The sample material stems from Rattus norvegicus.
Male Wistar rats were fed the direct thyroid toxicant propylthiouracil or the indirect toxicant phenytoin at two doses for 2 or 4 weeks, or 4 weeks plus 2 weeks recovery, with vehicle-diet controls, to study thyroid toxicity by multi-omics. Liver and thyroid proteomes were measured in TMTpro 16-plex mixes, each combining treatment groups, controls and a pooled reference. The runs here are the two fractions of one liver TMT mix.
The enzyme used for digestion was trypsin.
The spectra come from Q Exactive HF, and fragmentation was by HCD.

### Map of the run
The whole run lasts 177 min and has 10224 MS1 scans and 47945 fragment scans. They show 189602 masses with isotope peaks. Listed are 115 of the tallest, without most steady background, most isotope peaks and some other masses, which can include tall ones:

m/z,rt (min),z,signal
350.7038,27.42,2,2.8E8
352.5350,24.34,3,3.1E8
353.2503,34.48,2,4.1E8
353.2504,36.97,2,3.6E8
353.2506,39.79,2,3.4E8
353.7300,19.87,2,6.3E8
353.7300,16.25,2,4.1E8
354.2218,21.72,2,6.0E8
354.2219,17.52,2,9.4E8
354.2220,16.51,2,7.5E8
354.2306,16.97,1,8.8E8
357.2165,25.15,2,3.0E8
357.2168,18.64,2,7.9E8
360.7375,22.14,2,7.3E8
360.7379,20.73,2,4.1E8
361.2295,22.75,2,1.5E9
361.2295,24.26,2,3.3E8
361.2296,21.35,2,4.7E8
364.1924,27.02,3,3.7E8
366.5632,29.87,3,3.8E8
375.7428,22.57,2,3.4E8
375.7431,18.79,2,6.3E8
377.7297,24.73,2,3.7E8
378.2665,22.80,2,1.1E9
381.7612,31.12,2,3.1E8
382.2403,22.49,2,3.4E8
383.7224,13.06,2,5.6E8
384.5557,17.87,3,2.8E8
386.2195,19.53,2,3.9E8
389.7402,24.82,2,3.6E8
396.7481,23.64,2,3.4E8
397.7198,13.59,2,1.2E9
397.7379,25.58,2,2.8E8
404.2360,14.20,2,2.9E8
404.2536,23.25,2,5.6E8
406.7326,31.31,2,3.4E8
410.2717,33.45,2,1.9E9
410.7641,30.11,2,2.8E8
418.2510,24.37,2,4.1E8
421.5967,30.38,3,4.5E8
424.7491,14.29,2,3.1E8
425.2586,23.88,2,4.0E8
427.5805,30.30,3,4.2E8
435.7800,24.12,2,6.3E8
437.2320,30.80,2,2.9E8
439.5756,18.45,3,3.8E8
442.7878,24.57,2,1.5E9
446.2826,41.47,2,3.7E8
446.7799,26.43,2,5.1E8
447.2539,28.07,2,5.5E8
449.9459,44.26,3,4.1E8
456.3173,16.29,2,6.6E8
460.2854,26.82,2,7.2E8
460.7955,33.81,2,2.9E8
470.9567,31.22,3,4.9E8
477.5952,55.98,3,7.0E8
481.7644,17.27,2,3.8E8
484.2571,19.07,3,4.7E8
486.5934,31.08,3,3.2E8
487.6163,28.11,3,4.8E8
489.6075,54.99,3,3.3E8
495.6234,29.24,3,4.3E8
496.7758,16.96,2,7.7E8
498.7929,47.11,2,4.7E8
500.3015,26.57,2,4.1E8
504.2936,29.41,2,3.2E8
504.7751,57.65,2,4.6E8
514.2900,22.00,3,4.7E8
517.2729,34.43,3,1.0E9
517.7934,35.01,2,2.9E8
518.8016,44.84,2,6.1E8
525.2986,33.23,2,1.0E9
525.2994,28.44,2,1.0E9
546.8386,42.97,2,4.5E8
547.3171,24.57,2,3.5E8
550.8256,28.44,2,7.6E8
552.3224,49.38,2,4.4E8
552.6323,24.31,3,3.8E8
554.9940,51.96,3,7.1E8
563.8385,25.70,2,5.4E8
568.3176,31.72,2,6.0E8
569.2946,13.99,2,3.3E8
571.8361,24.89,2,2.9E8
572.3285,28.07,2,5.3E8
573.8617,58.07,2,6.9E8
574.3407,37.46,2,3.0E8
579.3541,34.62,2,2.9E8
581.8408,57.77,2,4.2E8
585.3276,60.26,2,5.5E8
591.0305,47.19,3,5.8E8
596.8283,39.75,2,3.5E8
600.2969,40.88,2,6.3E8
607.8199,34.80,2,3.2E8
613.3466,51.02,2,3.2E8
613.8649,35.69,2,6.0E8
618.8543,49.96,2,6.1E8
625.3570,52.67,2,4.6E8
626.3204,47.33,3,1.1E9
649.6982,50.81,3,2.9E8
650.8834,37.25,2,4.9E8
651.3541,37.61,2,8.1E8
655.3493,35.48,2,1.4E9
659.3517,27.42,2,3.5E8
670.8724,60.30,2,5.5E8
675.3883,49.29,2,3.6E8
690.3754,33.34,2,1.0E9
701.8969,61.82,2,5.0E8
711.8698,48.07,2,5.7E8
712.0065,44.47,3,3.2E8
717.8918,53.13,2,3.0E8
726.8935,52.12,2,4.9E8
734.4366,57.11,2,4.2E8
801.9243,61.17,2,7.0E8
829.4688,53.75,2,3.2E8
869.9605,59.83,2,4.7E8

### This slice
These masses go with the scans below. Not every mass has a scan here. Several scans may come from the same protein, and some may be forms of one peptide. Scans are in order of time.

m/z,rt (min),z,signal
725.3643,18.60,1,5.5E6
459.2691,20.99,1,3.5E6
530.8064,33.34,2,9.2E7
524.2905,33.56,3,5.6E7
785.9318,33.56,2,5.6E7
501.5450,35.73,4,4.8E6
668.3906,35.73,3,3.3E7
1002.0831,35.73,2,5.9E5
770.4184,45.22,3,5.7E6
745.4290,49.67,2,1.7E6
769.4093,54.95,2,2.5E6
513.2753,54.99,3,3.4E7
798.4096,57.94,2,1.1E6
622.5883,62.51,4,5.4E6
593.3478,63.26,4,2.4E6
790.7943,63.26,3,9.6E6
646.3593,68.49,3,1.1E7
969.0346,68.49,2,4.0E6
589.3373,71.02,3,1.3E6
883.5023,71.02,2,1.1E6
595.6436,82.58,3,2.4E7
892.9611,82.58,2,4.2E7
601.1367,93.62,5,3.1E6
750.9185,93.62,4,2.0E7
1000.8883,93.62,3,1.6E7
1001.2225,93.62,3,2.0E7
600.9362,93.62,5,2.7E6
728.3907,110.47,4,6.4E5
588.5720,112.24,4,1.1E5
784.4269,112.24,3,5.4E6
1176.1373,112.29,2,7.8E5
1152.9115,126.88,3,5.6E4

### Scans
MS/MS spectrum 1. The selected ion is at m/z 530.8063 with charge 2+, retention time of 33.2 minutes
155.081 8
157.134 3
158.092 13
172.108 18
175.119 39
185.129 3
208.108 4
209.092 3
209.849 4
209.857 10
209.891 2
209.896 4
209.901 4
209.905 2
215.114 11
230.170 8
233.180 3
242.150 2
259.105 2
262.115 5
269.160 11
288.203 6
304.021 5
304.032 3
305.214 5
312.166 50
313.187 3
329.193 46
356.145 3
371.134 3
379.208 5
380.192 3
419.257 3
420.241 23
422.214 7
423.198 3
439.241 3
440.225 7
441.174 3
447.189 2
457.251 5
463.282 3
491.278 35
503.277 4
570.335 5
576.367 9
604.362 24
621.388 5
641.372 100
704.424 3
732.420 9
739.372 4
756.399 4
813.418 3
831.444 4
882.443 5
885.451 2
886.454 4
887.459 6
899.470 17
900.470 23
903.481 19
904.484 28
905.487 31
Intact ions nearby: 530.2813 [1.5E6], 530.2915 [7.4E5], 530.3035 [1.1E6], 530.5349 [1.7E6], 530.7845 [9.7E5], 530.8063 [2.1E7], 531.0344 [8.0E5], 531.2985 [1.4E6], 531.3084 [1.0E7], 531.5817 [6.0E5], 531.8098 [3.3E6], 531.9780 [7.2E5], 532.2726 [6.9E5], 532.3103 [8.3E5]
Peak assignments:
y1 +R 175.119
y3 +PG 329.193
y4 +Q 457.251
y5 +L 570.335
y6 +A 641.372
b1 +(+304.21)-D 420.241
b2 +A 491.278
b3 +L 604.362
b4 +Q 732.420
y1-17 158.092
y2-17 215.114
y3-17 312.166
y4-18 439.241
y4-17 440.225
a2 463.282
a3 576.367
a4 704.424
int(PG) 155.081
int(AL-28) 157.134
int(AL) 185.129
int(LQ) 242.150
int(ALQ) 313.187
intact tag 305.214
Candidate peptides:
- (+304.21)-DALQPGR | very strong

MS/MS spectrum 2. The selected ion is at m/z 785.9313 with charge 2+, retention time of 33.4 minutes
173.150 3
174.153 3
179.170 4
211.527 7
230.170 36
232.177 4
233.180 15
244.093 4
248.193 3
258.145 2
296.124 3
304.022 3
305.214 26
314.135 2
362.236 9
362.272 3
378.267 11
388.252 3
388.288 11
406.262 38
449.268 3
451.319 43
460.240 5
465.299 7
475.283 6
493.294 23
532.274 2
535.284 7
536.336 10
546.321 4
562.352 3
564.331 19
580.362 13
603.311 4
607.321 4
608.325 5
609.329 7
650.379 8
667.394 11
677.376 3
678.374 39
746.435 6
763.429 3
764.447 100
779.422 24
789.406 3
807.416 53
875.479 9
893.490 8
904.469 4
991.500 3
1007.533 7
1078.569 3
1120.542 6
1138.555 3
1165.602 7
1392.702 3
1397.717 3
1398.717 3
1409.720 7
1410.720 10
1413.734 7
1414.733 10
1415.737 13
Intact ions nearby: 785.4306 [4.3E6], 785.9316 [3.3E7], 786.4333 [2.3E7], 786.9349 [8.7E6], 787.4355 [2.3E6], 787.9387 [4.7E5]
Peak assignments:
y1 +K(+304.21) 451.319
y2 +E 580.362
y3 +S 667.394
y4 +P 764.447
y5 +E 893.490
y6 +N 1007.533
y7 +A 1078.569
y8 +S 1165.602
b1 +(+304.21)-T 406.262
b2 +S 493.294
b3 +A 564.331
b4 +N 678.374
b5 +E 807.416
b6 +P 904.469
b7 +S 991.500
b8 +E 1120.542
y2-18 562.352
y4-18 746.435
y5-18 875.479
b2-18 475.283
b3-18 546.321
b5-18 789.406
a1 378.267
a2 465.299
a3 536.336
a4 650.379
a5 779.422
int(NE) 244.093
int(EPS-18) 296.124
int(EPS) 314.135
intact tag 305.214
Candidate peptides:
- (+304.21)-TSANEPSEK(+304.21) | very strong

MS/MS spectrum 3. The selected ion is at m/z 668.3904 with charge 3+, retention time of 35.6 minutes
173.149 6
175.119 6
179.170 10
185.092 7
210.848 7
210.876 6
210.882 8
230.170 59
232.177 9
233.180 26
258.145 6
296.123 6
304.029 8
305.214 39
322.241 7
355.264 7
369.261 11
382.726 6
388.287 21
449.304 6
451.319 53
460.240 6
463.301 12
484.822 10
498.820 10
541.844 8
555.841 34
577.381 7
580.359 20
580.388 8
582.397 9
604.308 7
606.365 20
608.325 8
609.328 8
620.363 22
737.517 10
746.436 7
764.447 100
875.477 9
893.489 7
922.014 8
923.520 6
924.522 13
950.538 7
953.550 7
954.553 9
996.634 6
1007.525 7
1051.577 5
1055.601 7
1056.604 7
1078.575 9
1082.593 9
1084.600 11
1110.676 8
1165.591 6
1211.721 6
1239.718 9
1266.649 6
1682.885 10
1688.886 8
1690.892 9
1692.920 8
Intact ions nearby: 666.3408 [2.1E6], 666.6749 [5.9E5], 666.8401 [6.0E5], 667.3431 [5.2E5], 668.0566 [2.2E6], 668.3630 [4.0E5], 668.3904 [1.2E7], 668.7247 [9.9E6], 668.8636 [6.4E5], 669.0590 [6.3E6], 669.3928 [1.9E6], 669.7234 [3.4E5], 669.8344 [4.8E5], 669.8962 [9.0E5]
Against scan 2, the neutral mass is about 432.30 Da heavier. Recurring here: that scan's y1, y2, y4, y5, y6, y7 and y8. Shifted by that mass: scan 2's b3 to 996.634 (b4 here), b4 to 1110.676 (b5 here), b5 to 1239.718 (b6 here).
Peak assignments:
y1 +K(+304.21) 451.319
y2 +E 580.359
y4 +PS 764.447
y4^2+ 382.726
y5 +E 893.489
y6 +N 1007.525
y7 +A 1078.575
y8 +S 1165.591
y9 +T 1266.649
b1 +(+304.21)-K(+304.21) 737.517
b1^2+ 369.261
b3^2+ +TS 463.301
b4 +A 996.634
b4^2+ 498.820
b5 +N 1110.676
b5^2+ 555.841
b6 +E 1239.718
b6^2+ 620.363
y4-18 746.436
y5-18 875.477
a6 1211.721
int(PS) 185.092
intact tag 305.214
Candidate peptides:
- (+304.21)-K(+304.21)TSANEPSEK(+304.21) | very strong

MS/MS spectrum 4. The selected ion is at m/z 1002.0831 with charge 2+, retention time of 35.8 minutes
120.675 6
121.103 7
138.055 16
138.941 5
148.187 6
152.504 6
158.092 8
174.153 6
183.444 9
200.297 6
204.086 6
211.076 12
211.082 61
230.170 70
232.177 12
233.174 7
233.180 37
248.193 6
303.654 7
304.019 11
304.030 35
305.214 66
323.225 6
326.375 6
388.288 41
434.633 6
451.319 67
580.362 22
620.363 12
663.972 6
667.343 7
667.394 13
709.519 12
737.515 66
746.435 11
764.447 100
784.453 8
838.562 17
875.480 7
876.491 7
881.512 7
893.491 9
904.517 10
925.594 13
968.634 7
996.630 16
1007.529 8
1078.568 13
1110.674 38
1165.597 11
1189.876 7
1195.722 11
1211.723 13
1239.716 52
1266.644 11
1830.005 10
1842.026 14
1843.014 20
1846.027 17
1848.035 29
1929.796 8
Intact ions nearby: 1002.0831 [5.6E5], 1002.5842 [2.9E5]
Same neutral mass as scan 3, in a different charge state and at about the same time. The peaks in common include scan 3's y1, y2, y4, y5, y6, y7, y8 and y9.
Peak assignments:
y1 +K(+304.21) 451.319
y2 +E 580.362
y3 +S 667.394
y4 +P 764.447
y5 +E 893.491
y6 +N 1007.529
y7 +A 1078.568
y8 +S 1165.597
y9 +T 1266.644
b1 +(+304.21)-K(+304.21) 737.515
b2 +T 838.562
b3 +S 925.594
b4 +A 996.630
b5 +N 1110.674
b6 +E 1239.716
b6^2+ 620.363
y4-18 746.435
y5-18 875.480
a1 709.519
a4 968.634
a6 1211.723
intact tag 305.214
y5-18 13C 876.491
Candidate peptides:
- (+304.21)-K(+304.21)TSANEPSEK(+304.21) | very strong

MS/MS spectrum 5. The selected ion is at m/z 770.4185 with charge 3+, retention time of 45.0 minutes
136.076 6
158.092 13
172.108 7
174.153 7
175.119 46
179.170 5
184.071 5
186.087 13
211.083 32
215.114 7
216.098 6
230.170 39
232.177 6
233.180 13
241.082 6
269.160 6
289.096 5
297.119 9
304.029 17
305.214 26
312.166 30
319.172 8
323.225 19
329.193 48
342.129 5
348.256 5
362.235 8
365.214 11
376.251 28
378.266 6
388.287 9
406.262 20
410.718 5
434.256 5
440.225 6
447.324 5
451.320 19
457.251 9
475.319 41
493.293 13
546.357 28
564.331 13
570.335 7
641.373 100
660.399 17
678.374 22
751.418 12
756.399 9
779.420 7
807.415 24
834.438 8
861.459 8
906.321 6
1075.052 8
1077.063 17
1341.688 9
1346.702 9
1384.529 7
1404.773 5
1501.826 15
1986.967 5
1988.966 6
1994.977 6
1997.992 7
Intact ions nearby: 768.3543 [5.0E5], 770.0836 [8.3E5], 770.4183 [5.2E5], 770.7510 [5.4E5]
Peak assignments:
y1 +R 175.119
y3 +PG 329.193
y4 +Q 457.251
y5 +L 570.335
y6 +A 641.373
y7 +D 756.399
y10 +SEK(+304.21) 1404.773
y11 +P 1501.826
y11^2+ 751.418
b1 +(+304.21)-T 406.262
b2 +S 493.293
b3 +A 564.331
b4 +N 678.374
b5 +E 807.415
b10^2+ 834.438
y1-17 158.092
y2-17 215.114
y3-17 312.166
y4-17 440.225
a1 378.266
a5 779.420
int(AN) 186.087
int(PSEK(+304.21)D) 861.459
intact tag 305.214
Candidate peptides:
- (+304.21)-TSANEPSEK(+304.21)DALQPGR picked at isotope +1 | very strong

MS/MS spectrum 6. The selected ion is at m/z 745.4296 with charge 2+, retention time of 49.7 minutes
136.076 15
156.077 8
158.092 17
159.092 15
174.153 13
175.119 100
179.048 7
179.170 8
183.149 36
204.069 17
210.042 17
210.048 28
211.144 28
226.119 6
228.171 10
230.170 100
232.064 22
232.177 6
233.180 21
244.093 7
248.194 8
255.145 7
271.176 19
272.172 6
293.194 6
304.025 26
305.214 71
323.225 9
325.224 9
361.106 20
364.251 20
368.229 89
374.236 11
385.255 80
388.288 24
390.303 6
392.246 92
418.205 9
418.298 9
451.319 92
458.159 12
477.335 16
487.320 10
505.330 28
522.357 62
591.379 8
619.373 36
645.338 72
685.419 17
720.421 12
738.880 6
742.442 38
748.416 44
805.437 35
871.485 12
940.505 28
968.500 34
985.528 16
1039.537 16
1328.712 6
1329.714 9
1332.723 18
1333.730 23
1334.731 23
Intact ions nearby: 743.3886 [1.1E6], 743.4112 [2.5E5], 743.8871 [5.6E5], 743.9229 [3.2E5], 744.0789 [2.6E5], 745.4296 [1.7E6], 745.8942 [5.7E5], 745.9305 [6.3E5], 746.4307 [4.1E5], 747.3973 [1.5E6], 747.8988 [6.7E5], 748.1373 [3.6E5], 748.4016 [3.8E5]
Peak assignments:
y1 +K(+304.21) 451.319
y2 +A 522.357
y3 +Y 685.419
y4 +G 742.442
y5 +E 871.485
y6 +N 985.528
b1 +(+304.21)-S 392.246
b2 +I 505.330
b3 +N 619.373
b4 +E 748.416
b5 +G 805.437
b6 +Y 968.500
b7 +A 1039.537
b2-18 487.320
a1 364.251
a2 477.335
a3 591.379
a4 720.421
a6 940.505
imm(Y) 136.076
intact tag 305.214
Candidate peptides:
- (+304.21)-SINEGYAK(+304.21) | very strong

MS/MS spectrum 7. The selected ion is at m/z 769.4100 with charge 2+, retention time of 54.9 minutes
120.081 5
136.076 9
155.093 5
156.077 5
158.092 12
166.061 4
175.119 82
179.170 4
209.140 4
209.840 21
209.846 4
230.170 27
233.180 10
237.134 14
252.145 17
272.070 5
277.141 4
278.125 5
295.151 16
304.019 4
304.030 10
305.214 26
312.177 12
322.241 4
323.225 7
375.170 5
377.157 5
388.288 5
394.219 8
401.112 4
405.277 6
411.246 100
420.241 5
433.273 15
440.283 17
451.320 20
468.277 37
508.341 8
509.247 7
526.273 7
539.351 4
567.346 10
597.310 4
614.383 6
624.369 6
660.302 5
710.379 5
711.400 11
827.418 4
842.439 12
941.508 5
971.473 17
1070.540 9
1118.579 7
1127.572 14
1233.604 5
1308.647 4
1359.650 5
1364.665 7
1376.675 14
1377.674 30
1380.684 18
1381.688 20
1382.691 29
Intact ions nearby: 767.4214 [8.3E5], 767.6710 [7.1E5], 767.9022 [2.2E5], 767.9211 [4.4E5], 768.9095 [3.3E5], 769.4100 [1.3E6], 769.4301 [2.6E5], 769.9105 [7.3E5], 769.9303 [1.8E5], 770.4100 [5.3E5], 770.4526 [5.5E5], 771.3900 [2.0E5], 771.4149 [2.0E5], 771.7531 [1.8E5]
Peak assignments:
y1 +R 175.119
y2 +H 312.177
y3 +V 411.246
y4 +D 526.273
y5 +A 597.310
y7 +MV 827.418
y9 +GS 971.473
y10 +V 1070.540
b1 +(+304.21)-Y 468.277
b2 +V 567.346
b3 +G 624.369
b4 +S 711.400
b5 +M 842.439
b6 +V 941.508
b8 +AD 1127.572
y1-17 158.092
y2-17 295.151
y3-17 394.219
y4-17 509.247
a1 440.283
a2 539.351
int(VH-28) 209.140
int(VH) 237.134
int(VGSM) 375.170
imm(Y) 136.076
intact tag 305.214
Candidate peptides:
- (+304.21)-YVGSMVADVHR | very strong

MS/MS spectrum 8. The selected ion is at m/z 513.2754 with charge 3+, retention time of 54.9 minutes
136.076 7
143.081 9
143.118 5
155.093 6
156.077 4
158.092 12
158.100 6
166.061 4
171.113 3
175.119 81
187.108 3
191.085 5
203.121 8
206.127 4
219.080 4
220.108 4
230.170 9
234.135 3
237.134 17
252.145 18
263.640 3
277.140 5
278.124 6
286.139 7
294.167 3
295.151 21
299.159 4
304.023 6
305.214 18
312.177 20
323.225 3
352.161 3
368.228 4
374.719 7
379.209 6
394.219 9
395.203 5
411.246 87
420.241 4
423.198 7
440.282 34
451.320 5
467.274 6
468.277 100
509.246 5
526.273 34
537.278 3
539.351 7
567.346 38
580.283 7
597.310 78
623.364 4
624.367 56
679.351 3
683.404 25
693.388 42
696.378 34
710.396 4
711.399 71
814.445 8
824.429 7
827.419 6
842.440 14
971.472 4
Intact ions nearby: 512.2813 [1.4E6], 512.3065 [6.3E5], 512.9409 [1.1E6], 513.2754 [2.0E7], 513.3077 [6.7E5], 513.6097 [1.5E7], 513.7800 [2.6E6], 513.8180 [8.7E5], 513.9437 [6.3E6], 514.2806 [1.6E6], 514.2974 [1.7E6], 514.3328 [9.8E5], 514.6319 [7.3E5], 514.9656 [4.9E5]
Same neutral mass as scan 7, in a different charge state and at about the same time. Shared peaks include that scan's b5, y1, y2, y3, y4, y5, y7 and y9.
Peak assignments:
y1 +R 175.119
y2 +H 312.177
y3 +V 411.246
y3^2+ 206.127
y4 +D 526.273
y4^2+ 263.640
y5 +A 597.310
y5^2+ 299.159
y6 +V 696.378
y7 +M 827.419
y9 +GS 971.472
b1 +(+304.21)-Y 468.277
b2 +V 567.346
b3 +G 624.367
b4 +S 711.399
b5 +M 842.440
y1-17 158.092
y2-18 294.167
y2-17 295.151
y3-17 394.219
y4-17 509.246
y5-17 580.283
y6-17 679.351
b4-18 693.388
b5-18 824.429
a1 440.282
a2 539.351
a4 683.404
a5 814.445
int(VA-28) 143.118
int(VA) 171.113
int(SM-28) 191.085
int(SM) 219.080
int(VH) 237.134
int(VAD) 286.139
int(DVH) 352.161
int(ADVH) 423.198
imm(Y) 136.076
intact tag 305.214
Candidate peptides:
- (+304.21)-YVGSMVADVHR | very strong

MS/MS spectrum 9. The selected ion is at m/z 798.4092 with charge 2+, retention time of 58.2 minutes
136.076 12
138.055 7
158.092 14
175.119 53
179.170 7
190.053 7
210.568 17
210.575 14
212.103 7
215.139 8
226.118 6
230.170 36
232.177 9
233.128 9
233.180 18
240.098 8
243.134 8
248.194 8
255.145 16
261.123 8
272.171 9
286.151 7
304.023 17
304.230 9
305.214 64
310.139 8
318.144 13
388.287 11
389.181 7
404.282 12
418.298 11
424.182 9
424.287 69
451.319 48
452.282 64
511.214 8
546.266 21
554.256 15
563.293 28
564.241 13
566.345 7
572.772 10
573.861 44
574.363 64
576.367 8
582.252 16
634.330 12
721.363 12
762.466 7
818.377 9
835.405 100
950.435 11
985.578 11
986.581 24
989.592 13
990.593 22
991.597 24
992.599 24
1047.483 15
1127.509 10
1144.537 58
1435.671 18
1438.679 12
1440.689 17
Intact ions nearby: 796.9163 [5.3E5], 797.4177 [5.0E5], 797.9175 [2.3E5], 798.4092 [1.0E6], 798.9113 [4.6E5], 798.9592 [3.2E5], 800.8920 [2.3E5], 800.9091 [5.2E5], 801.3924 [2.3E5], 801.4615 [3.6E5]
Peak assignments:
y1 +R 175.119
y5 563.293
y6 +A 634.330
y7 +S 721.363
y8 +N 835.405
y9 +D 950.435
y10 +P 1047.483
y11 +P 1144.537
y11^2+ 572.772
b1 +(+304.21)-F 452.282
y1-17 158.092
y3-17 286.151
y5-17 546.266
y8-17 818.377
y11-17 1127.509
a1 424.287
int(PY-28) 233.128
int(PY) 261.123
int(PPD) 310.139
int(PYG) 318.144
int(APYG) 389.181
int(PPDN) 424.182
int(PPDNS) 511.214
int(PPDNSA) 582.252
imm(Y) 136.076
intact tag 305.214
Candidate peptides:
- (+304.21)-FPPDNSAPYGAR | very strong

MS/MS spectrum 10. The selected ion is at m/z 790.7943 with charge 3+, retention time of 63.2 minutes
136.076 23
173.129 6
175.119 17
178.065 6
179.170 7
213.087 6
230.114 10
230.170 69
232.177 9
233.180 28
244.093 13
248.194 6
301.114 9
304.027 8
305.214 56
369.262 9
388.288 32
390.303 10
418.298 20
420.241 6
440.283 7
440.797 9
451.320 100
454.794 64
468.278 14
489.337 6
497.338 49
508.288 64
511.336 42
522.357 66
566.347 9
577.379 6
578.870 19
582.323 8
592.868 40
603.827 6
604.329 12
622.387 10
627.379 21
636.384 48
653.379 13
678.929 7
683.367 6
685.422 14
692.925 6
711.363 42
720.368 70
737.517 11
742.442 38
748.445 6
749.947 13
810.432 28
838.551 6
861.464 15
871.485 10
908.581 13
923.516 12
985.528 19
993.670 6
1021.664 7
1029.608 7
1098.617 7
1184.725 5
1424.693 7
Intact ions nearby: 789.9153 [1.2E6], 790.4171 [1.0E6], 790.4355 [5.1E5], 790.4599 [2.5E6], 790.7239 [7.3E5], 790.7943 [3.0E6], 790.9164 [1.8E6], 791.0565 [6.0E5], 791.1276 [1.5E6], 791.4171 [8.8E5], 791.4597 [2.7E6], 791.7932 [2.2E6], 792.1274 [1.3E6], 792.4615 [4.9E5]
Peak assignments:
y1 +K(+304.21) 451.320
y2 +A 522.357
y3 +Y 685.422
y4 +G 742.442
y5 +E 871.485
y6 +N 985.528
y7 +I 1098.617
b1 +(+304.21)-K(+304.21) 737.517
b1^2+ 369.262
b3 +GN 908.581
b3^2+ 454.794
b4 +I 1021.664
b4^2+ 511.336
b5 +Y 1184.725
b5^2+ 592.868
b6^2+ +S 636.384
b7^2+ +I 692.925
b8^2+ +N 749.947
b6-18^2+ 627.379
a4 993.670
int(NE) 244.093
int(NEG) 301.114
imm(Y) 136.076
intact tag 305.214
Candidate peptides:
- (+304.21)-K(+304.21)GNIYSINEGYAK(+304.21) picked at isotope +1 | very strong

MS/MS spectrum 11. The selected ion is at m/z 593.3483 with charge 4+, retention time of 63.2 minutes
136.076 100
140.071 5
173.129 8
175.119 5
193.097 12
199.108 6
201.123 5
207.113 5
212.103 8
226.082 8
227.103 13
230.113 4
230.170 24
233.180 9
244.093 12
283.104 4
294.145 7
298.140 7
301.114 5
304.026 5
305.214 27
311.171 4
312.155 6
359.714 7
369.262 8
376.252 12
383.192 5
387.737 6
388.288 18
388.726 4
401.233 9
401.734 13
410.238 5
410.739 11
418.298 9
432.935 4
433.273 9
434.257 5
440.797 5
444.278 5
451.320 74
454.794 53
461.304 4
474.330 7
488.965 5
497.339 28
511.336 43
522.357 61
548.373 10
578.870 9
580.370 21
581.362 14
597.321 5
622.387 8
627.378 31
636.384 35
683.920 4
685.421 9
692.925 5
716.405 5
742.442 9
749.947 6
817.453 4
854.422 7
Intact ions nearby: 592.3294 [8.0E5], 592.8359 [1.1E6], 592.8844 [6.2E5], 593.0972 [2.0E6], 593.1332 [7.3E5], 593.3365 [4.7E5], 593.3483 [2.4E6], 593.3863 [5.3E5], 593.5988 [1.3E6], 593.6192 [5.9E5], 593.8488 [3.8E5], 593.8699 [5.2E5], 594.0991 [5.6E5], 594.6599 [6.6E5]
Peak assignments:
y1 +K(+304.21) 451.320
y2 +A 522.357
y3 +Y 685.421
y4 +G 742.442
b1^2+ +(+304.21)-K(+304.21) 369.262
b3^2+ +GN 454.794
b4^2+ +I 511.336
b6^2+ +YS 636.384
b7^2+ +I 692.925
b8^2+ +N 749.947
b6-18^2+ 627.378
b7-18^2+ 683.920
int(SI-28) 173.129
int(SI) 201.123
int(NE-18) 226.082
int(NE) 244.093
int(NEG-18) 283.104
int(NEG) 301.114
imm(Y) 136.076
intact tag 305.214
Candidate peptides:
- (+304.21)-K(+304.21)GNIYSINEGYAK(+304.21) picked at isotope +1 | very strong

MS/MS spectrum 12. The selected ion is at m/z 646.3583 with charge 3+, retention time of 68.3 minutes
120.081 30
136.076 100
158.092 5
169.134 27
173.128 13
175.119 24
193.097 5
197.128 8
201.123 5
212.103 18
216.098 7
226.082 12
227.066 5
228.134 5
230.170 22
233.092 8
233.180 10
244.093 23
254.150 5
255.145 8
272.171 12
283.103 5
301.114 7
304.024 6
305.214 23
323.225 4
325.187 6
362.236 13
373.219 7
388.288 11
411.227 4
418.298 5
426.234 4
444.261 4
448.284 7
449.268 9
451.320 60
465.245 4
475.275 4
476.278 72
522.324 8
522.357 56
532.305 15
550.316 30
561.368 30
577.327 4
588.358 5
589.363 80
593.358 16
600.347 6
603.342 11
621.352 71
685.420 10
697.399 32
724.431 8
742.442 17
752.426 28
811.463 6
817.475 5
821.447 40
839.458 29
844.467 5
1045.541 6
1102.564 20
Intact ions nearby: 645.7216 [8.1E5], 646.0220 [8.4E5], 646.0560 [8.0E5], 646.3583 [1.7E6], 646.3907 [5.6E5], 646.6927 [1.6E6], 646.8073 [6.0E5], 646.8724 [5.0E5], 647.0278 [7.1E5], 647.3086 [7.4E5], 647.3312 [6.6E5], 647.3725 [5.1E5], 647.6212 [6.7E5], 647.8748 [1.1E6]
Against scan 6, this peptide measures about 447.21 Da heavier. Shared peaks include that scan's y1, y2, y3 and y4. Shifted by that mass: scan 6's b1 to 839.458 (b5 here).
Peak assignments:
y1 +K(+304.21) 451.320
y2 +A 522.357
y3 +Y 685.420
y4 +G 742.442
b1 +(+304.21)-G 362.236
b2 +N 476.278
b3 +I 589.363
b4 +Y 752.426
b5 +S 839.458
y4-18 724.431
b5-18 821.447
a2 448.284
a3 561.368
a5 811.463
int(SI-28) 173.128
int(SI) 201.123
int(NE-28) 216.098
int(NE-18) 226.082
int(NI) 228.134
int(NE) 244.093
int(NEG-18) 283.103
int(NEG) 301.114
imm(Y) 136.076
intact tag 305.214
Candidate peptides:
- (+304.21)-GNIYSINEGYAK(+304.21) | very strong

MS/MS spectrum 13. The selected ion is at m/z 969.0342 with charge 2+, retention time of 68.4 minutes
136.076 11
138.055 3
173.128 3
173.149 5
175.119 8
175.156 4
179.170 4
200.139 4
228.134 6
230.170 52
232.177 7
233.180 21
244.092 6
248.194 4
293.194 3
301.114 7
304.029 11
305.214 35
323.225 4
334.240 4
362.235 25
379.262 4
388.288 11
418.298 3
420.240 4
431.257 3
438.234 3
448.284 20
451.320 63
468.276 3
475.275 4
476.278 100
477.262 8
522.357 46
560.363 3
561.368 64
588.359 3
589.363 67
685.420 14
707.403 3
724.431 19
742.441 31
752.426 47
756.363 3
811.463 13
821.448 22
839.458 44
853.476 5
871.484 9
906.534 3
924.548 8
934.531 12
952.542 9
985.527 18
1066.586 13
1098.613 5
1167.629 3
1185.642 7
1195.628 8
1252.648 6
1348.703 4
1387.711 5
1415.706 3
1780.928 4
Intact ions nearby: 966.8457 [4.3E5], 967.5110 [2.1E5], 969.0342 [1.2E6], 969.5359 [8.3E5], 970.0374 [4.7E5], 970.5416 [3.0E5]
The same neutral mass as scan 12, in a different charge state and at about the same time. Shared peaks include that scan's b2, b3, b4, b5, y1, y2, y3 and y4.
Peak assignments:
y1 +K(+304.21) 451.320
y2 +A 522.357
y3 +Y 685.420
y4 +G 742.441
y5 +E 871.484
y6 +N 985.527
y7 +I 1098.613
y8 +S 1185.642
y9 +Y 1348.703
b1 +(+304.21)-G 362.235
b2 +N 476.278
b3 +I 589.363
b4 +Y 752.426
b5 +S 839.458
b6 +I 952.542
b7 +N 1066.586
b8 +E 1195.628
b9 +G 1252.648
b10 +Y 1415.706
y4-18 724.431
y5-18 853.476
y8-18 1167.629
b5-18 821.448
b6-18 934.531
a1 334.240
a2 448.284
a3 561.368
a5 811.463
a6 924.548
a10 1387.711
int(NI-28) 200.139
int(NI) 228.134
int(NE) 244.092
int(NEG) 301.114
imm(Y) 136.076
intact tag 305.214
Candidate peptides:
- (+304.21)-GNIYSINEGYAK(+304.21) | very strong

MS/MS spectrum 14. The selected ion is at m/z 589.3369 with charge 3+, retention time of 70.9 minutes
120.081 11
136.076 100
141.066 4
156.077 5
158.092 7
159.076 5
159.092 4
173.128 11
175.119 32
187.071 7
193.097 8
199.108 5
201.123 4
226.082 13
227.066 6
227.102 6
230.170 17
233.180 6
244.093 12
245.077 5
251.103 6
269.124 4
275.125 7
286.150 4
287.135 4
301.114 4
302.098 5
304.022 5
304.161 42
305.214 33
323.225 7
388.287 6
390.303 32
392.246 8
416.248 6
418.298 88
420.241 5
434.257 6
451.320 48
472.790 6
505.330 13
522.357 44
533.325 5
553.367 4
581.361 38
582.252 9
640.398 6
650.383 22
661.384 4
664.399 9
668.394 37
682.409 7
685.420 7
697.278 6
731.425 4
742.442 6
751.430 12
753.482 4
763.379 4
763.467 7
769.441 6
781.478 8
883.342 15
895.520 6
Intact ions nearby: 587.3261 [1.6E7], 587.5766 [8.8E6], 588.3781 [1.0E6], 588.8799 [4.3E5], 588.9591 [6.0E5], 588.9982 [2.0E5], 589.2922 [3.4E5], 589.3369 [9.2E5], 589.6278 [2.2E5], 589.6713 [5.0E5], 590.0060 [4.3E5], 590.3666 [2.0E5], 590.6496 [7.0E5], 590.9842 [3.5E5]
Against scan 12, the neutral mass is about 171.06 Da lighter. Recurring here: that scan's y1, y2, y3 and y4. Shifted by that mass: scan 12's b3 to 418.298 (b1 here), b4 to 581.361 (b2 here), b5 to 668.394 (b3 here).
Peak assignments:
y1 +K(+304.21) 451.320
y2 +A 522.357
y3 +Y 685.420
y4 +G 742.442
b1 +(+304.21)-I 418.298
b2 +Y 581.361
b3 +S 668.394
b4 +I 781.478
b5 +N 895.520
y2-17 505.330
b3-18 650.383
b4-18 763.467
a1 390.303
a2 553.367
a3 640.398
a4 753.482
int(EG-28) 159.076
int(SI-28) 173.128
int(EG) 187.071
int(SI) 201.123
int(NE-18) 226.082
int(NE) 244.093
int(YS) 251.103
int(NEG) 301.114
imm(Y) 136.076
intact tag 305.214
Candidate peptides:
- (+304.21)-IYSINEGYAK(+304.21) | very strong

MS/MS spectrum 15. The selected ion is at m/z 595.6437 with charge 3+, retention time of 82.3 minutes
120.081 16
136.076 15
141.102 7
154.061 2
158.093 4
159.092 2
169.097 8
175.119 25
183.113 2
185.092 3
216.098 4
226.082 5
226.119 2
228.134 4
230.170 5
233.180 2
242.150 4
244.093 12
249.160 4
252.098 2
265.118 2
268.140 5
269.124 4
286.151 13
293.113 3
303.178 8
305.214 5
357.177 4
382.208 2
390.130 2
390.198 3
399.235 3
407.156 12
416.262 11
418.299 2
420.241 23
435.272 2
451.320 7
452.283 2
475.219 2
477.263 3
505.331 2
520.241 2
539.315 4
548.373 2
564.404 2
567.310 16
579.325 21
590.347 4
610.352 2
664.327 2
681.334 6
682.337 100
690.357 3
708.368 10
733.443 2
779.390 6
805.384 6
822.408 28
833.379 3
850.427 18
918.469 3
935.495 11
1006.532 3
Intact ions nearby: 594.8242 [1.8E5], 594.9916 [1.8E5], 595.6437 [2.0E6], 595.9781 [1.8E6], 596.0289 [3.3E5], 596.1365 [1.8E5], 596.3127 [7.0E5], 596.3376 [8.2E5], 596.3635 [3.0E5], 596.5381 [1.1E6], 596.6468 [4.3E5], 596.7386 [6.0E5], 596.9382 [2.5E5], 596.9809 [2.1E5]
Peak assignments:
y1 +R 175.119
y2 +Q 303.178
y3 +I 416.262
y4 +Y 579.325
y5 +E 708.368
y6 +N 822.408
y7 +I 935.495
y8 +A 1006.532
b1 +(+304.21)-D 420.241
b2 +F 567.310
b3 +D 682.337
b4 +P 779.390
b5 +A 850.427
y1-17 158.093
y2-17 286.151
y3-17 399.235
y5-18 690.357
y6-17 805.384
y7-17 918.469
b3-18 664.327
a2 539.315
int(PA-28) 141.102
int(PA) 169.097
int(NE-28) 216.098
int(NE-18) 226.082
int(IN) 228.134
int(IQ) 242.150
int(NE) 244.093
int(EY-28) 265.118
int(EY) 293.113
int(INE) 357.177
int(NEY) 407.156
int(INEY) 520.241
imm(F) 120.081
imm(Y) 136.076
intact tag 305.214
Candidate peptides:
- (+304.21)-DFDPAINEYIQR | very strong

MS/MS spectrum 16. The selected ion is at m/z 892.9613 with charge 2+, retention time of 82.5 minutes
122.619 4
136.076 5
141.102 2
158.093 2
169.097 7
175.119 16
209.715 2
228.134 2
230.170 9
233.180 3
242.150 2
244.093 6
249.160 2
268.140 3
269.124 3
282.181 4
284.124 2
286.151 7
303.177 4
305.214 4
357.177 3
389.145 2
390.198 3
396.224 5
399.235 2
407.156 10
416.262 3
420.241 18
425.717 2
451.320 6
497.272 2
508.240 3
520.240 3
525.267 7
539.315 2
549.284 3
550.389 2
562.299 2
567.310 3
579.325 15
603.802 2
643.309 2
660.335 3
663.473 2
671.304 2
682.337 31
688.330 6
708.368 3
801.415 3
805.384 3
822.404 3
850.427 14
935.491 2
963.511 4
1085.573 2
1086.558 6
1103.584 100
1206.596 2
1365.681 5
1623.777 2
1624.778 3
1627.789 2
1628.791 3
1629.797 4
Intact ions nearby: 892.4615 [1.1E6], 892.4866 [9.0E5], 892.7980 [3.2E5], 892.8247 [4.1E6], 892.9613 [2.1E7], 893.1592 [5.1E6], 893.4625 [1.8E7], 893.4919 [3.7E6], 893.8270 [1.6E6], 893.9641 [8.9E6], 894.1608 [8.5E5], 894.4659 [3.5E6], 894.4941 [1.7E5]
The same neutral mass as scan 15, in a different charge state and at about the same time. Shared peaks include that scan's b5, y1, y2, y3, y4, y5, y6 and y7.
Peak assignments:
y1 +R 175.119
y2 +Q 303.177
y3 +I 416.262
y4 +Y 579.325
y5 +E 708.368
y6 +N 822.404
y7 +I 935.491
y9 +PA 1103.584
y11 +FD 1365.681
b1 +(+304.21)-D 420.241
b2 +F 567.310
b3 +D 682.337
b5 +PA 850.427
b6 +I 963.511
b8 +NE 1206.596
y1-17 158.093
y2-17 286.151
y3-17 399.235
y4-17 562.299
y6-17 805.384
y9-18 1085.573
y9-17 1086.558
a2 539.315
int(PA-28) 141.102
int(PA) 169.097
int(IN) 228.134
int(IQ) 242.150
int(NE) 244.093
int(PAI) 282.181
int(DPA) 284.124
int(INE) 357.177
int(NEY-18) 389.145
int(PAIN) 396.224
int(NEY) 407.156
int(INEY) 520.240
int(PAINE) 525.267
int(PAINEY) 688.330
imm(Y) 136.076
intact tag 305.214
Candidate peptides:
- (+304.21)-DFDPAINEYIQR | very strong

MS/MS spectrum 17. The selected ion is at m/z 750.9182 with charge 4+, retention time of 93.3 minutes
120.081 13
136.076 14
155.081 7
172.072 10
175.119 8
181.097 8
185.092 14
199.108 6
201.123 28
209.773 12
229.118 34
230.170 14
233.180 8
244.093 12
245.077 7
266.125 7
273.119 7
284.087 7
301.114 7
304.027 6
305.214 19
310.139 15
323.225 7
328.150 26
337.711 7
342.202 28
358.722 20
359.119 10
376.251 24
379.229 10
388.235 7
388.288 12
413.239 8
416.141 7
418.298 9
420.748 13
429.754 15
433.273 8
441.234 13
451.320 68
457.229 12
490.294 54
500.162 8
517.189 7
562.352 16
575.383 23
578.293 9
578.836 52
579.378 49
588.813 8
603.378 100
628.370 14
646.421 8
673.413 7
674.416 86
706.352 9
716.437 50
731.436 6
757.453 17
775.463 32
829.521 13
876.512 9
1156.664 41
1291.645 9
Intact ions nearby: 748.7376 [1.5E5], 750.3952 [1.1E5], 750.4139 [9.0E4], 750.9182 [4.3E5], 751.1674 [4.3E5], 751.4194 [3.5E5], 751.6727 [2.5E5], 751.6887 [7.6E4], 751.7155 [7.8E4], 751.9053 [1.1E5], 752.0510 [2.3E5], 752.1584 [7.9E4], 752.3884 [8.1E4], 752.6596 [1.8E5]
Peak assignments:
y1 +K(+304.21) 451.320
y2 +Q 579.378
y3 +H 716.437
y3^2+ 358.722
y4 +I 829.521
y7 +PTE 1156.664
y7^2+ 578.836
y8^2+ +V 628.370
b1 +(+304.21)-A 376.251
b2 +G 433.273
b3 +G 490.294
b4 +L 603.378
b5 +A 674.416
b6 +T 775.463
b7 +T 876.512
b11 1291.645
y2-17 562.352
b6-18 757.453
a4 575.383
a5 646.421
int(GN) 172.072
int(PT-18) 181.097
int(PT) 199.108
int(DI-28) 201.123
int(DI) 229.118
int(NE) 244.093
int(ED) 245.077
int(HQ) 266.125
int(TGN) 273.119
int(GNE) 301.114
int(PTE-18) 310.139
int(PTE) 328.150
int(DIL) 342.202
int(NED) 359.119
int(GNED) 416.141
int(PTEI) 441.234
int(DILD) 457.229
int(PTEIH) 578.293
int(PTEIHQ) 706.352
intact tag 305.214
Candidate peptides:
- (+304.21)-AGGLATTGNEDILDIVPTEIHQK(+304.21) | very strong

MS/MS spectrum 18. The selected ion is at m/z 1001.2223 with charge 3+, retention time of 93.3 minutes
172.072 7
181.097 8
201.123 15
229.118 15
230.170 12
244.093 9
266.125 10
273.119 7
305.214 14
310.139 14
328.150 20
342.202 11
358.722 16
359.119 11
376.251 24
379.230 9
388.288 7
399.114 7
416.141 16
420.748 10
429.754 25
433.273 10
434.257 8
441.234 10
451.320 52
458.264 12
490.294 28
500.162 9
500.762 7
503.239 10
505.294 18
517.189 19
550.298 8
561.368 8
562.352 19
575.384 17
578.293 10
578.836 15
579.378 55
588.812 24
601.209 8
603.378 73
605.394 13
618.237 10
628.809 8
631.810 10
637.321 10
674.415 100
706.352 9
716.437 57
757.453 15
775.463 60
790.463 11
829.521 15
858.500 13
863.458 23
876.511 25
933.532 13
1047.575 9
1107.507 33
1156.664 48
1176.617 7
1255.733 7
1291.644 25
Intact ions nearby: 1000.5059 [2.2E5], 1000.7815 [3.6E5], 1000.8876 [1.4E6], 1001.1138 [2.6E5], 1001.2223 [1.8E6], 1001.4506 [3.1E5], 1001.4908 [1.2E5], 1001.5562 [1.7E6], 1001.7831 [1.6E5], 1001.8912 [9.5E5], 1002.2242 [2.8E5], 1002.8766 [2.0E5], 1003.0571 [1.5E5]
Peak assignments:
y1 +K(+304.21) 451.320
y2 +Q 579.378
y3 +H 716.437
y3^2+ 358.722
y4 +I 829.521
y7 +PTE 1156.664
y7^2+ 578.836
y8 +V 1255.733
b1 +(+304.21)-A 376.251
b2 +G 433.273
b3 +G 490.294
b4 +L 603.378
b5 +A 674.415
b6 +T 775.463
b7 +T 876.511
b8 +G 933.532
b9 +N 1047.575
b10 +E 1176.617
b11 +D 1291.644
y2-18 561.368
y2-17 562.352
b6-18 757.453
b7-18 858.500
a4 575.384
int(GN) 172.072
int(DI-28) 201.123
int(DI) 229.118
int(NE) 244.093
int(HQ) 266.125
int(TGN) 273.119
int(PTE-18) 310.139
int(PTE) 328.150
int(DIL) 342.202
int(NED) 359.119
int(GNED) 416.141
int(PTEI) 441.234
int(PTEIH) 578.293
int(PTEIHQ) 706.352
intact tag 305.214
Candidate peptides:
- (+304.21)-AGGLATTGNEDILDIVPTEIHQK(+304.21) picked at isotope +1 | very strong

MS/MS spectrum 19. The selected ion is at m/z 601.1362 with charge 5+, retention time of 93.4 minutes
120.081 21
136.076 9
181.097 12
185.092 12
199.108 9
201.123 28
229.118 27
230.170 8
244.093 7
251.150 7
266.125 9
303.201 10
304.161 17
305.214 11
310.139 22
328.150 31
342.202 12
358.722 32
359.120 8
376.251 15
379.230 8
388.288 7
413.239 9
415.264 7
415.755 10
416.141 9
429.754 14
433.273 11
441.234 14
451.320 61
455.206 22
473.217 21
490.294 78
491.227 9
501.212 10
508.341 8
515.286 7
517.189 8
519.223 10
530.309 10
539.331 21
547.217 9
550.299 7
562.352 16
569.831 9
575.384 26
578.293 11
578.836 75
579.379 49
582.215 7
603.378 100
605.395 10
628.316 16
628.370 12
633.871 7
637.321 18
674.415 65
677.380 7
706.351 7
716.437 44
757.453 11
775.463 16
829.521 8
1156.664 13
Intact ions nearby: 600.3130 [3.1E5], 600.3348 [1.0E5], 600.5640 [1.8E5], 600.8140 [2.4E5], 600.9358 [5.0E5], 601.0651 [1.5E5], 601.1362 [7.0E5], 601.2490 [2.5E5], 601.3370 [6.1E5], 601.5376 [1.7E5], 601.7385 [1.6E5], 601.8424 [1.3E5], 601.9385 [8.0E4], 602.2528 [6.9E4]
Peak assignments:
y1 +K(+304.21) 451.320
y2 +Q 579.379
y3 +H 716.437
y3^2+ 358.722
y4 +I 829.521
y4^2+ 415.264
y6^2+ +TE 530.309
y7 +P 1156.664
y7^2+ 578.836
y8^2+ +V 628.370
b1 +(+304.21)-A 376.251
b2 +G 433.273
b3 +G 490.294
b4 +L 603.378
b5 +A 674.415
b6 +T 775.463
y2-17 562.352
y7-18^2+ 569.831
b6-18 757.453
a4 575.384
int(PT-18) 181.097
int(PT) 199.108
int(DI-28) 201.123
int(DI) 229.118
int(NE) 244.093
int(IH) 251.150
int(HQ) 266.125
int(PTE-18) 310.139
int(PTE) 328.150
int(DIL) 342.202
int(NED) 359.120
int(GNED) 416.141
int(PTEI) 441.234
int(PTEIH) 578.293
int(PTEIHQ) 706.351
intact tag 305.214
Candidate peptides:
- (+304.21)-AGGLATTGNEDILDIVPTEIHQK(+304.21) picked at isotope +1 | very strong

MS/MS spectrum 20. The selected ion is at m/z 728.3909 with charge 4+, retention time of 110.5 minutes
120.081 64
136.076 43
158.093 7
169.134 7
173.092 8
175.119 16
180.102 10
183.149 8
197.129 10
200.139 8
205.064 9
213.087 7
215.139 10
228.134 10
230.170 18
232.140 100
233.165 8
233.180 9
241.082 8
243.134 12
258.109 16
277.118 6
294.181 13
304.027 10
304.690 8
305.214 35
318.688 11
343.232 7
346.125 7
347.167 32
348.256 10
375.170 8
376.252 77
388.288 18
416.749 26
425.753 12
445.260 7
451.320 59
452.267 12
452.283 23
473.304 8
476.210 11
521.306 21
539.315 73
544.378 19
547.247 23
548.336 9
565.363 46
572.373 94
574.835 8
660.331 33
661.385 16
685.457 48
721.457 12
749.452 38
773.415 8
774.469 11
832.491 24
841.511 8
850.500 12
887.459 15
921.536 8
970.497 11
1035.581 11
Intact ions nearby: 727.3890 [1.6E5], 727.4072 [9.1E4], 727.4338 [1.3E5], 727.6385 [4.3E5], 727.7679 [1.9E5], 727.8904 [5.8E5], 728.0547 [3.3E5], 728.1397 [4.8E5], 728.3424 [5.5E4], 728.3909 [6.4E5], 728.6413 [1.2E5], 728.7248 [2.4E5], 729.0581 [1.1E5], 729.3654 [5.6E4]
Peak assignments:
y1 +K(+304.21) 451.320
y2 +N 565.363
y4 +IY 841.511
b1 +(+304.21)-A 376.252
b2 +P 473.304
b3 +V 572.373
b4 +I 685.457
b5 +M(+15.99) 832.491
y2-17 548.336
a1 348.256
a3 544.378
int(TED) 346.125
imm(F) 120.081
imm(Y) 136.076
intact tag 305.214
Candidate peptides:
- (+304.21)-APVIM(+15.99)GSTEDVQEFLEIYNK(+304.21) picked at isotope +3 | strong

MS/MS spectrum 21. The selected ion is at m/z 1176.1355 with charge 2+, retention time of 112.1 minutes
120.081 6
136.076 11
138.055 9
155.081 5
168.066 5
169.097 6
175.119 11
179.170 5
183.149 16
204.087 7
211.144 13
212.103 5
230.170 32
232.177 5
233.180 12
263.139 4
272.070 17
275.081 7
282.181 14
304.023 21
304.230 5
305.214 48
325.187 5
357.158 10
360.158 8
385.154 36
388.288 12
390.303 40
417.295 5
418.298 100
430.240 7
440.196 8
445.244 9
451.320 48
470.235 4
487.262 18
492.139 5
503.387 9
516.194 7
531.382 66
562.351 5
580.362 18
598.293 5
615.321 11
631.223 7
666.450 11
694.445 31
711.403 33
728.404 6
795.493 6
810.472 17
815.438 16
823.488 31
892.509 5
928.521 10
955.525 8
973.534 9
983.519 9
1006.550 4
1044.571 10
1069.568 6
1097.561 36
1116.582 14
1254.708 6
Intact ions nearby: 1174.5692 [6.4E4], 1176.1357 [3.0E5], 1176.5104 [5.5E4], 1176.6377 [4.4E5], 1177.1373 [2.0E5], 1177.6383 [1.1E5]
Peak assignments:
y1 +K(+304.21) 451.320
y2 +E 580.362
y3 +M 711.403
y4 +V 810.472
y5 +Y 973.534
y6 +A 1044.571
y8 +PI 1254.708
b1 +(+304.21)-L 418.298
b2 +L 531.382
b3 +Y 694.445
b4 +E 823.488
b5 +C(+57.02) 983.519
b6 +N 1097.561
y2-18 562.351
y5-18 955.525
a1 390.303
a2 503.387
a3 666.450
a4 795.493
a6 1069.568
int(PI-28) 183.149
int(PI) 211.144
int(NP) 212.103
int(YV) 263.139
int(C(+57.02)N) 275.081
int(PIA) 282.181
int(NPI) 325.187
int(VME) 360.158
int(PIAY) 445.244
imm(Y) 136.076
intact tag 305.214
Candidate peptides:
- (+304.21)-LLYEC(+57.02)NPIAYVMEK(+304.21) | very strong

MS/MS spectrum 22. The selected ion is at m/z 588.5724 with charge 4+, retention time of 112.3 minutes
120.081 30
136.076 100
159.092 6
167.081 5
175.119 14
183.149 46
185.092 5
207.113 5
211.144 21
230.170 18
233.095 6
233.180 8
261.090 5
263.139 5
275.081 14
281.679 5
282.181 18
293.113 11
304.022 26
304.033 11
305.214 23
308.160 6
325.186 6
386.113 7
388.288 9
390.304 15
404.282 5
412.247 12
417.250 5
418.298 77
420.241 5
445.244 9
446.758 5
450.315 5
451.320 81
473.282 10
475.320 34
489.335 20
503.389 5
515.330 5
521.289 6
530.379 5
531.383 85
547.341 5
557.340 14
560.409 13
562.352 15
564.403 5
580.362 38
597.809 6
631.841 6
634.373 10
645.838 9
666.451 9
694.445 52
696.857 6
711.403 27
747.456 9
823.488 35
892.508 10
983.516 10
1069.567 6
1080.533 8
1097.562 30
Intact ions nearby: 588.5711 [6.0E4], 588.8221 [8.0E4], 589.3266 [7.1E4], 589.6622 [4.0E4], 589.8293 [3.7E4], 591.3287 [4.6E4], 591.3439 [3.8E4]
Same neutral mass as scan 21, in a different charge state and at about the same time. Recurring here: that scan's b2, b3, b4, b5, b6, y1, y2 and y3.
Peak assignments:
y1 +K(+304.21) 451.320
y2 +E 580.362
y3 +M 711.403
b1 +(+304.21)-L 418.298
b2 +L 531.383
b3 +Y 694.445
b4 +E 823.488
b5 +C(+57.02) 983.516
b6 +N 1097.562
y2-18 562.352
y2-18^2+ 281.679
b6-17 1080.533
a1 390.304
a2 503.389
a3 666.451
a6 1069.567
int(PI-28) 183.149
int(PI) 211.144
int(ME-28) 233.095
int(ME) 261.090
int(YV) 263.139
int(C(+57.02)N) 275.081
int(PIA) 282.181
int(YE) 293.113
int(NPI) 325.186
int(PIAY) 445.244
imm(Y) 136.076
intact tag 305.214
Candidate peptides:
- (+304.21)-LLYEC(+57.02)NPIAYVMEK(+304.21) | very strong

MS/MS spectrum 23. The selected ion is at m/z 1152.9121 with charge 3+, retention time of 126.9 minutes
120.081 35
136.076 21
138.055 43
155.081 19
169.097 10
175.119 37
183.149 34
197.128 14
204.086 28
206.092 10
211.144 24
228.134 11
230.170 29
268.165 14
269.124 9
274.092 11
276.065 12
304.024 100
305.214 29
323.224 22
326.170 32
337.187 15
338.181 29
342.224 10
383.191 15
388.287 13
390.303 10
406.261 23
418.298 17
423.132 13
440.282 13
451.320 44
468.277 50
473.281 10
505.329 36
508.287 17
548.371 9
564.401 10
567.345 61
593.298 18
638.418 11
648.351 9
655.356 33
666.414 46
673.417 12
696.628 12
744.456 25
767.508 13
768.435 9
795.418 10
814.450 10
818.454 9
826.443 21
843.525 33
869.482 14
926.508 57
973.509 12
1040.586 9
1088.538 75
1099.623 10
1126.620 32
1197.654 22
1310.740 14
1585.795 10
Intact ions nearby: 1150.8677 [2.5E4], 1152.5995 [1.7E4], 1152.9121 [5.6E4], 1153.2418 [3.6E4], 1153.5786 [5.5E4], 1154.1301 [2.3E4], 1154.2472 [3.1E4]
Peak assignments:
y1 +R 175.119
y2 +Y 338.181
y4 +GI 508.287
y5 +F 655.356
y6 +I 768.435
y7 +T 869.482
y8 +G 926.508
y10 +SI 1126.620
y11 +A 1197.654
y12 +L 1310.740
y14 +DC(+57.02) 1585.795
b1 +(+304.21)-Y 468.277
b2 +V 567.345
b3 +V 666.414
b4 +C(+57.02) 826.443
b5 +F 973.509
b6 +D 1088.538
a1 440.282
a3 638.418
int(PL-28) 183.149
int(PL) 211.144
int(NI) 228.134
int(DC(+57.02)) 276.065
int(DPL) 326.170
int(PLDG) 383.191
int(C(+57.02)FD) 423.132
imm(F) 120.081
imm(Y) 136.076
intact tag 305.214
Candidate peptides:
- (+304.21)-YVVC(+57.02)FDPLDGSSNIDC(+57.02)LASIGTIFGIYR | very strong

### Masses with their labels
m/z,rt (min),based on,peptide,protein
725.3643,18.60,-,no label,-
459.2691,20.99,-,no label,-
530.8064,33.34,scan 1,(+304.21)-DALQPGR,Fbp1 (or a close relative)
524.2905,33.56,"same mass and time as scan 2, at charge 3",(+304.21)-TSANEPSEK(+304.21),Fbp1
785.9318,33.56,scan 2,(+304.21)-TSANEPSEK(+304.21),Fbp1
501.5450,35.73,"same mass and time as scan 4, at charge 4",(+304.21)-K(+304.21)TSANEPSEK(+304.21),Fbp1
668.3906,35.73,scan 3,(+304.21)-K(+304.21)TSANEPSEK(+304.21),Fbp1
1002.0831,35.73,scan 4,(+304.21)-K(+304.21)TSANEPSEK(+304.21),Fbp1
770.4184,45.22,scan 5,(+304.21)-TSANEPSEK(+304.21)DALQPGR picked at isotope +1,Fbp1
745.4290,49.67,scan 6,(+304.21)-SINEGYAK(+304.21),Fbp1 (or a close relative)
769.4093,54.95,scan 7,(+304.21)-YVGSMVADVHR,Fbp1 (or a close relative)
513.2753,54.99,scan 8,(+304.21)-YVGSMVADVHR,Fbp1 (or a close relative)
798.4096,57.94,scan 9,(+304.21)-FPPDNSAPYGAR,Fbp1
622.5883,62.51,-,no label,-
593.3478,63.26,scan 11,(+304.21)-K(+304.21)GNIYSINEGYAK(+304.21) picked at isotope +1,Fbp1
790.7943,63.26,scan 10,(+304.21)-K(+304.21)GNIYSINEGYAK(+304.21) picked at isotope +1,Fbp1
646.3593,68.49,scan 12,(+304.21)-GNIYSINEGYAK(+304.21),Fbp1
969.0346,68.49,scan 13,(+304.21)-GNIYSINEGYAK(+304.21),Fbp1
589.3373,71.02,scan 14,(+304.21)-IYSINEGYAK(+304.21),Fbp1
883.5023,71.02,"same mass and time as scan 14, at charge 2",(+304.21)-IYSINEGYAK(+304.21),Fbp1
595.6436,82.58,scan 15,(+304.21)-DFDPAINEYIQR,Fbp1
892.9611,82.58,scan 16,(+304.21)-DFDPAINEYIQR,Fbp1
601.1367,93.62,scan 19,(+304.21)-AGGLATTGNEDILDIVPTEIHQK(+304.21) picked at isotope +1,Fbp1
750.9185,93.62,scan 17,(+304.21)-AGGLATTGNEDILDIVPTEIHQK(+304.21),Fbp1
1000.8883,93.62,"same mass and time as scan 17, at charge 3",(+304.21)-AGGLATTGNEDILDIVPTEIHQK(+304.21),Fbp1
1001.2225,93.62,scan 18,(+304.21)-AGGLATTGNEDILDIVPTEIHQK(+304.21) picked at isotope +1,Fbp1
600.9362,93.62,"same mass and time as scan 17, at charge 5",(+304.21)-AGGLATTGNEDILDIVPTEIHQK(+304.21),Fbp1
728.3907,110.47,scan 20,(+304.21)-APVIM(+15.99)GSTEDVQEFLEIYNK(+304.21) picked at isotope +3,Fbp1
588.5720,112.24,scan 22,(+304.21)-LLYEC(+57.02)NPIAYVMEK(+304.21),Fbp1
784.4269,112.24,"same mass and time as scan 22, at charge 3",(+304.21)-LLYEC(+57.02)NPIAYVMEK(+304.21),Fbp1
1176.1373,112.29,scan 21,(+304.21)-LLYEC(+57.02)NPIAYVMEK(+304.21),Fbp1
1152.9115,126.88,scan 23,(+304.21)-YVVC(+57.02)FDPLDGSSNIDC(+57.02)LASIGTIFGIYR,Fbp1

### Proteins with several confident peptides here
- Scans 1, 2, 3, 4, 5, 6, 7, 8, 9, 10, 11, 12, 13, 14, 15, 16, 17, 18, 19, 20, 21, 22 and 23: 15 peptides of Fructose-1,6-bisphosphatase 1 (Fbp1, P19112). These scans cover residues 114-158, 206-230, 233-255 and 278-334 of its 363 residues. 3 of the peptides could also come from a close relative.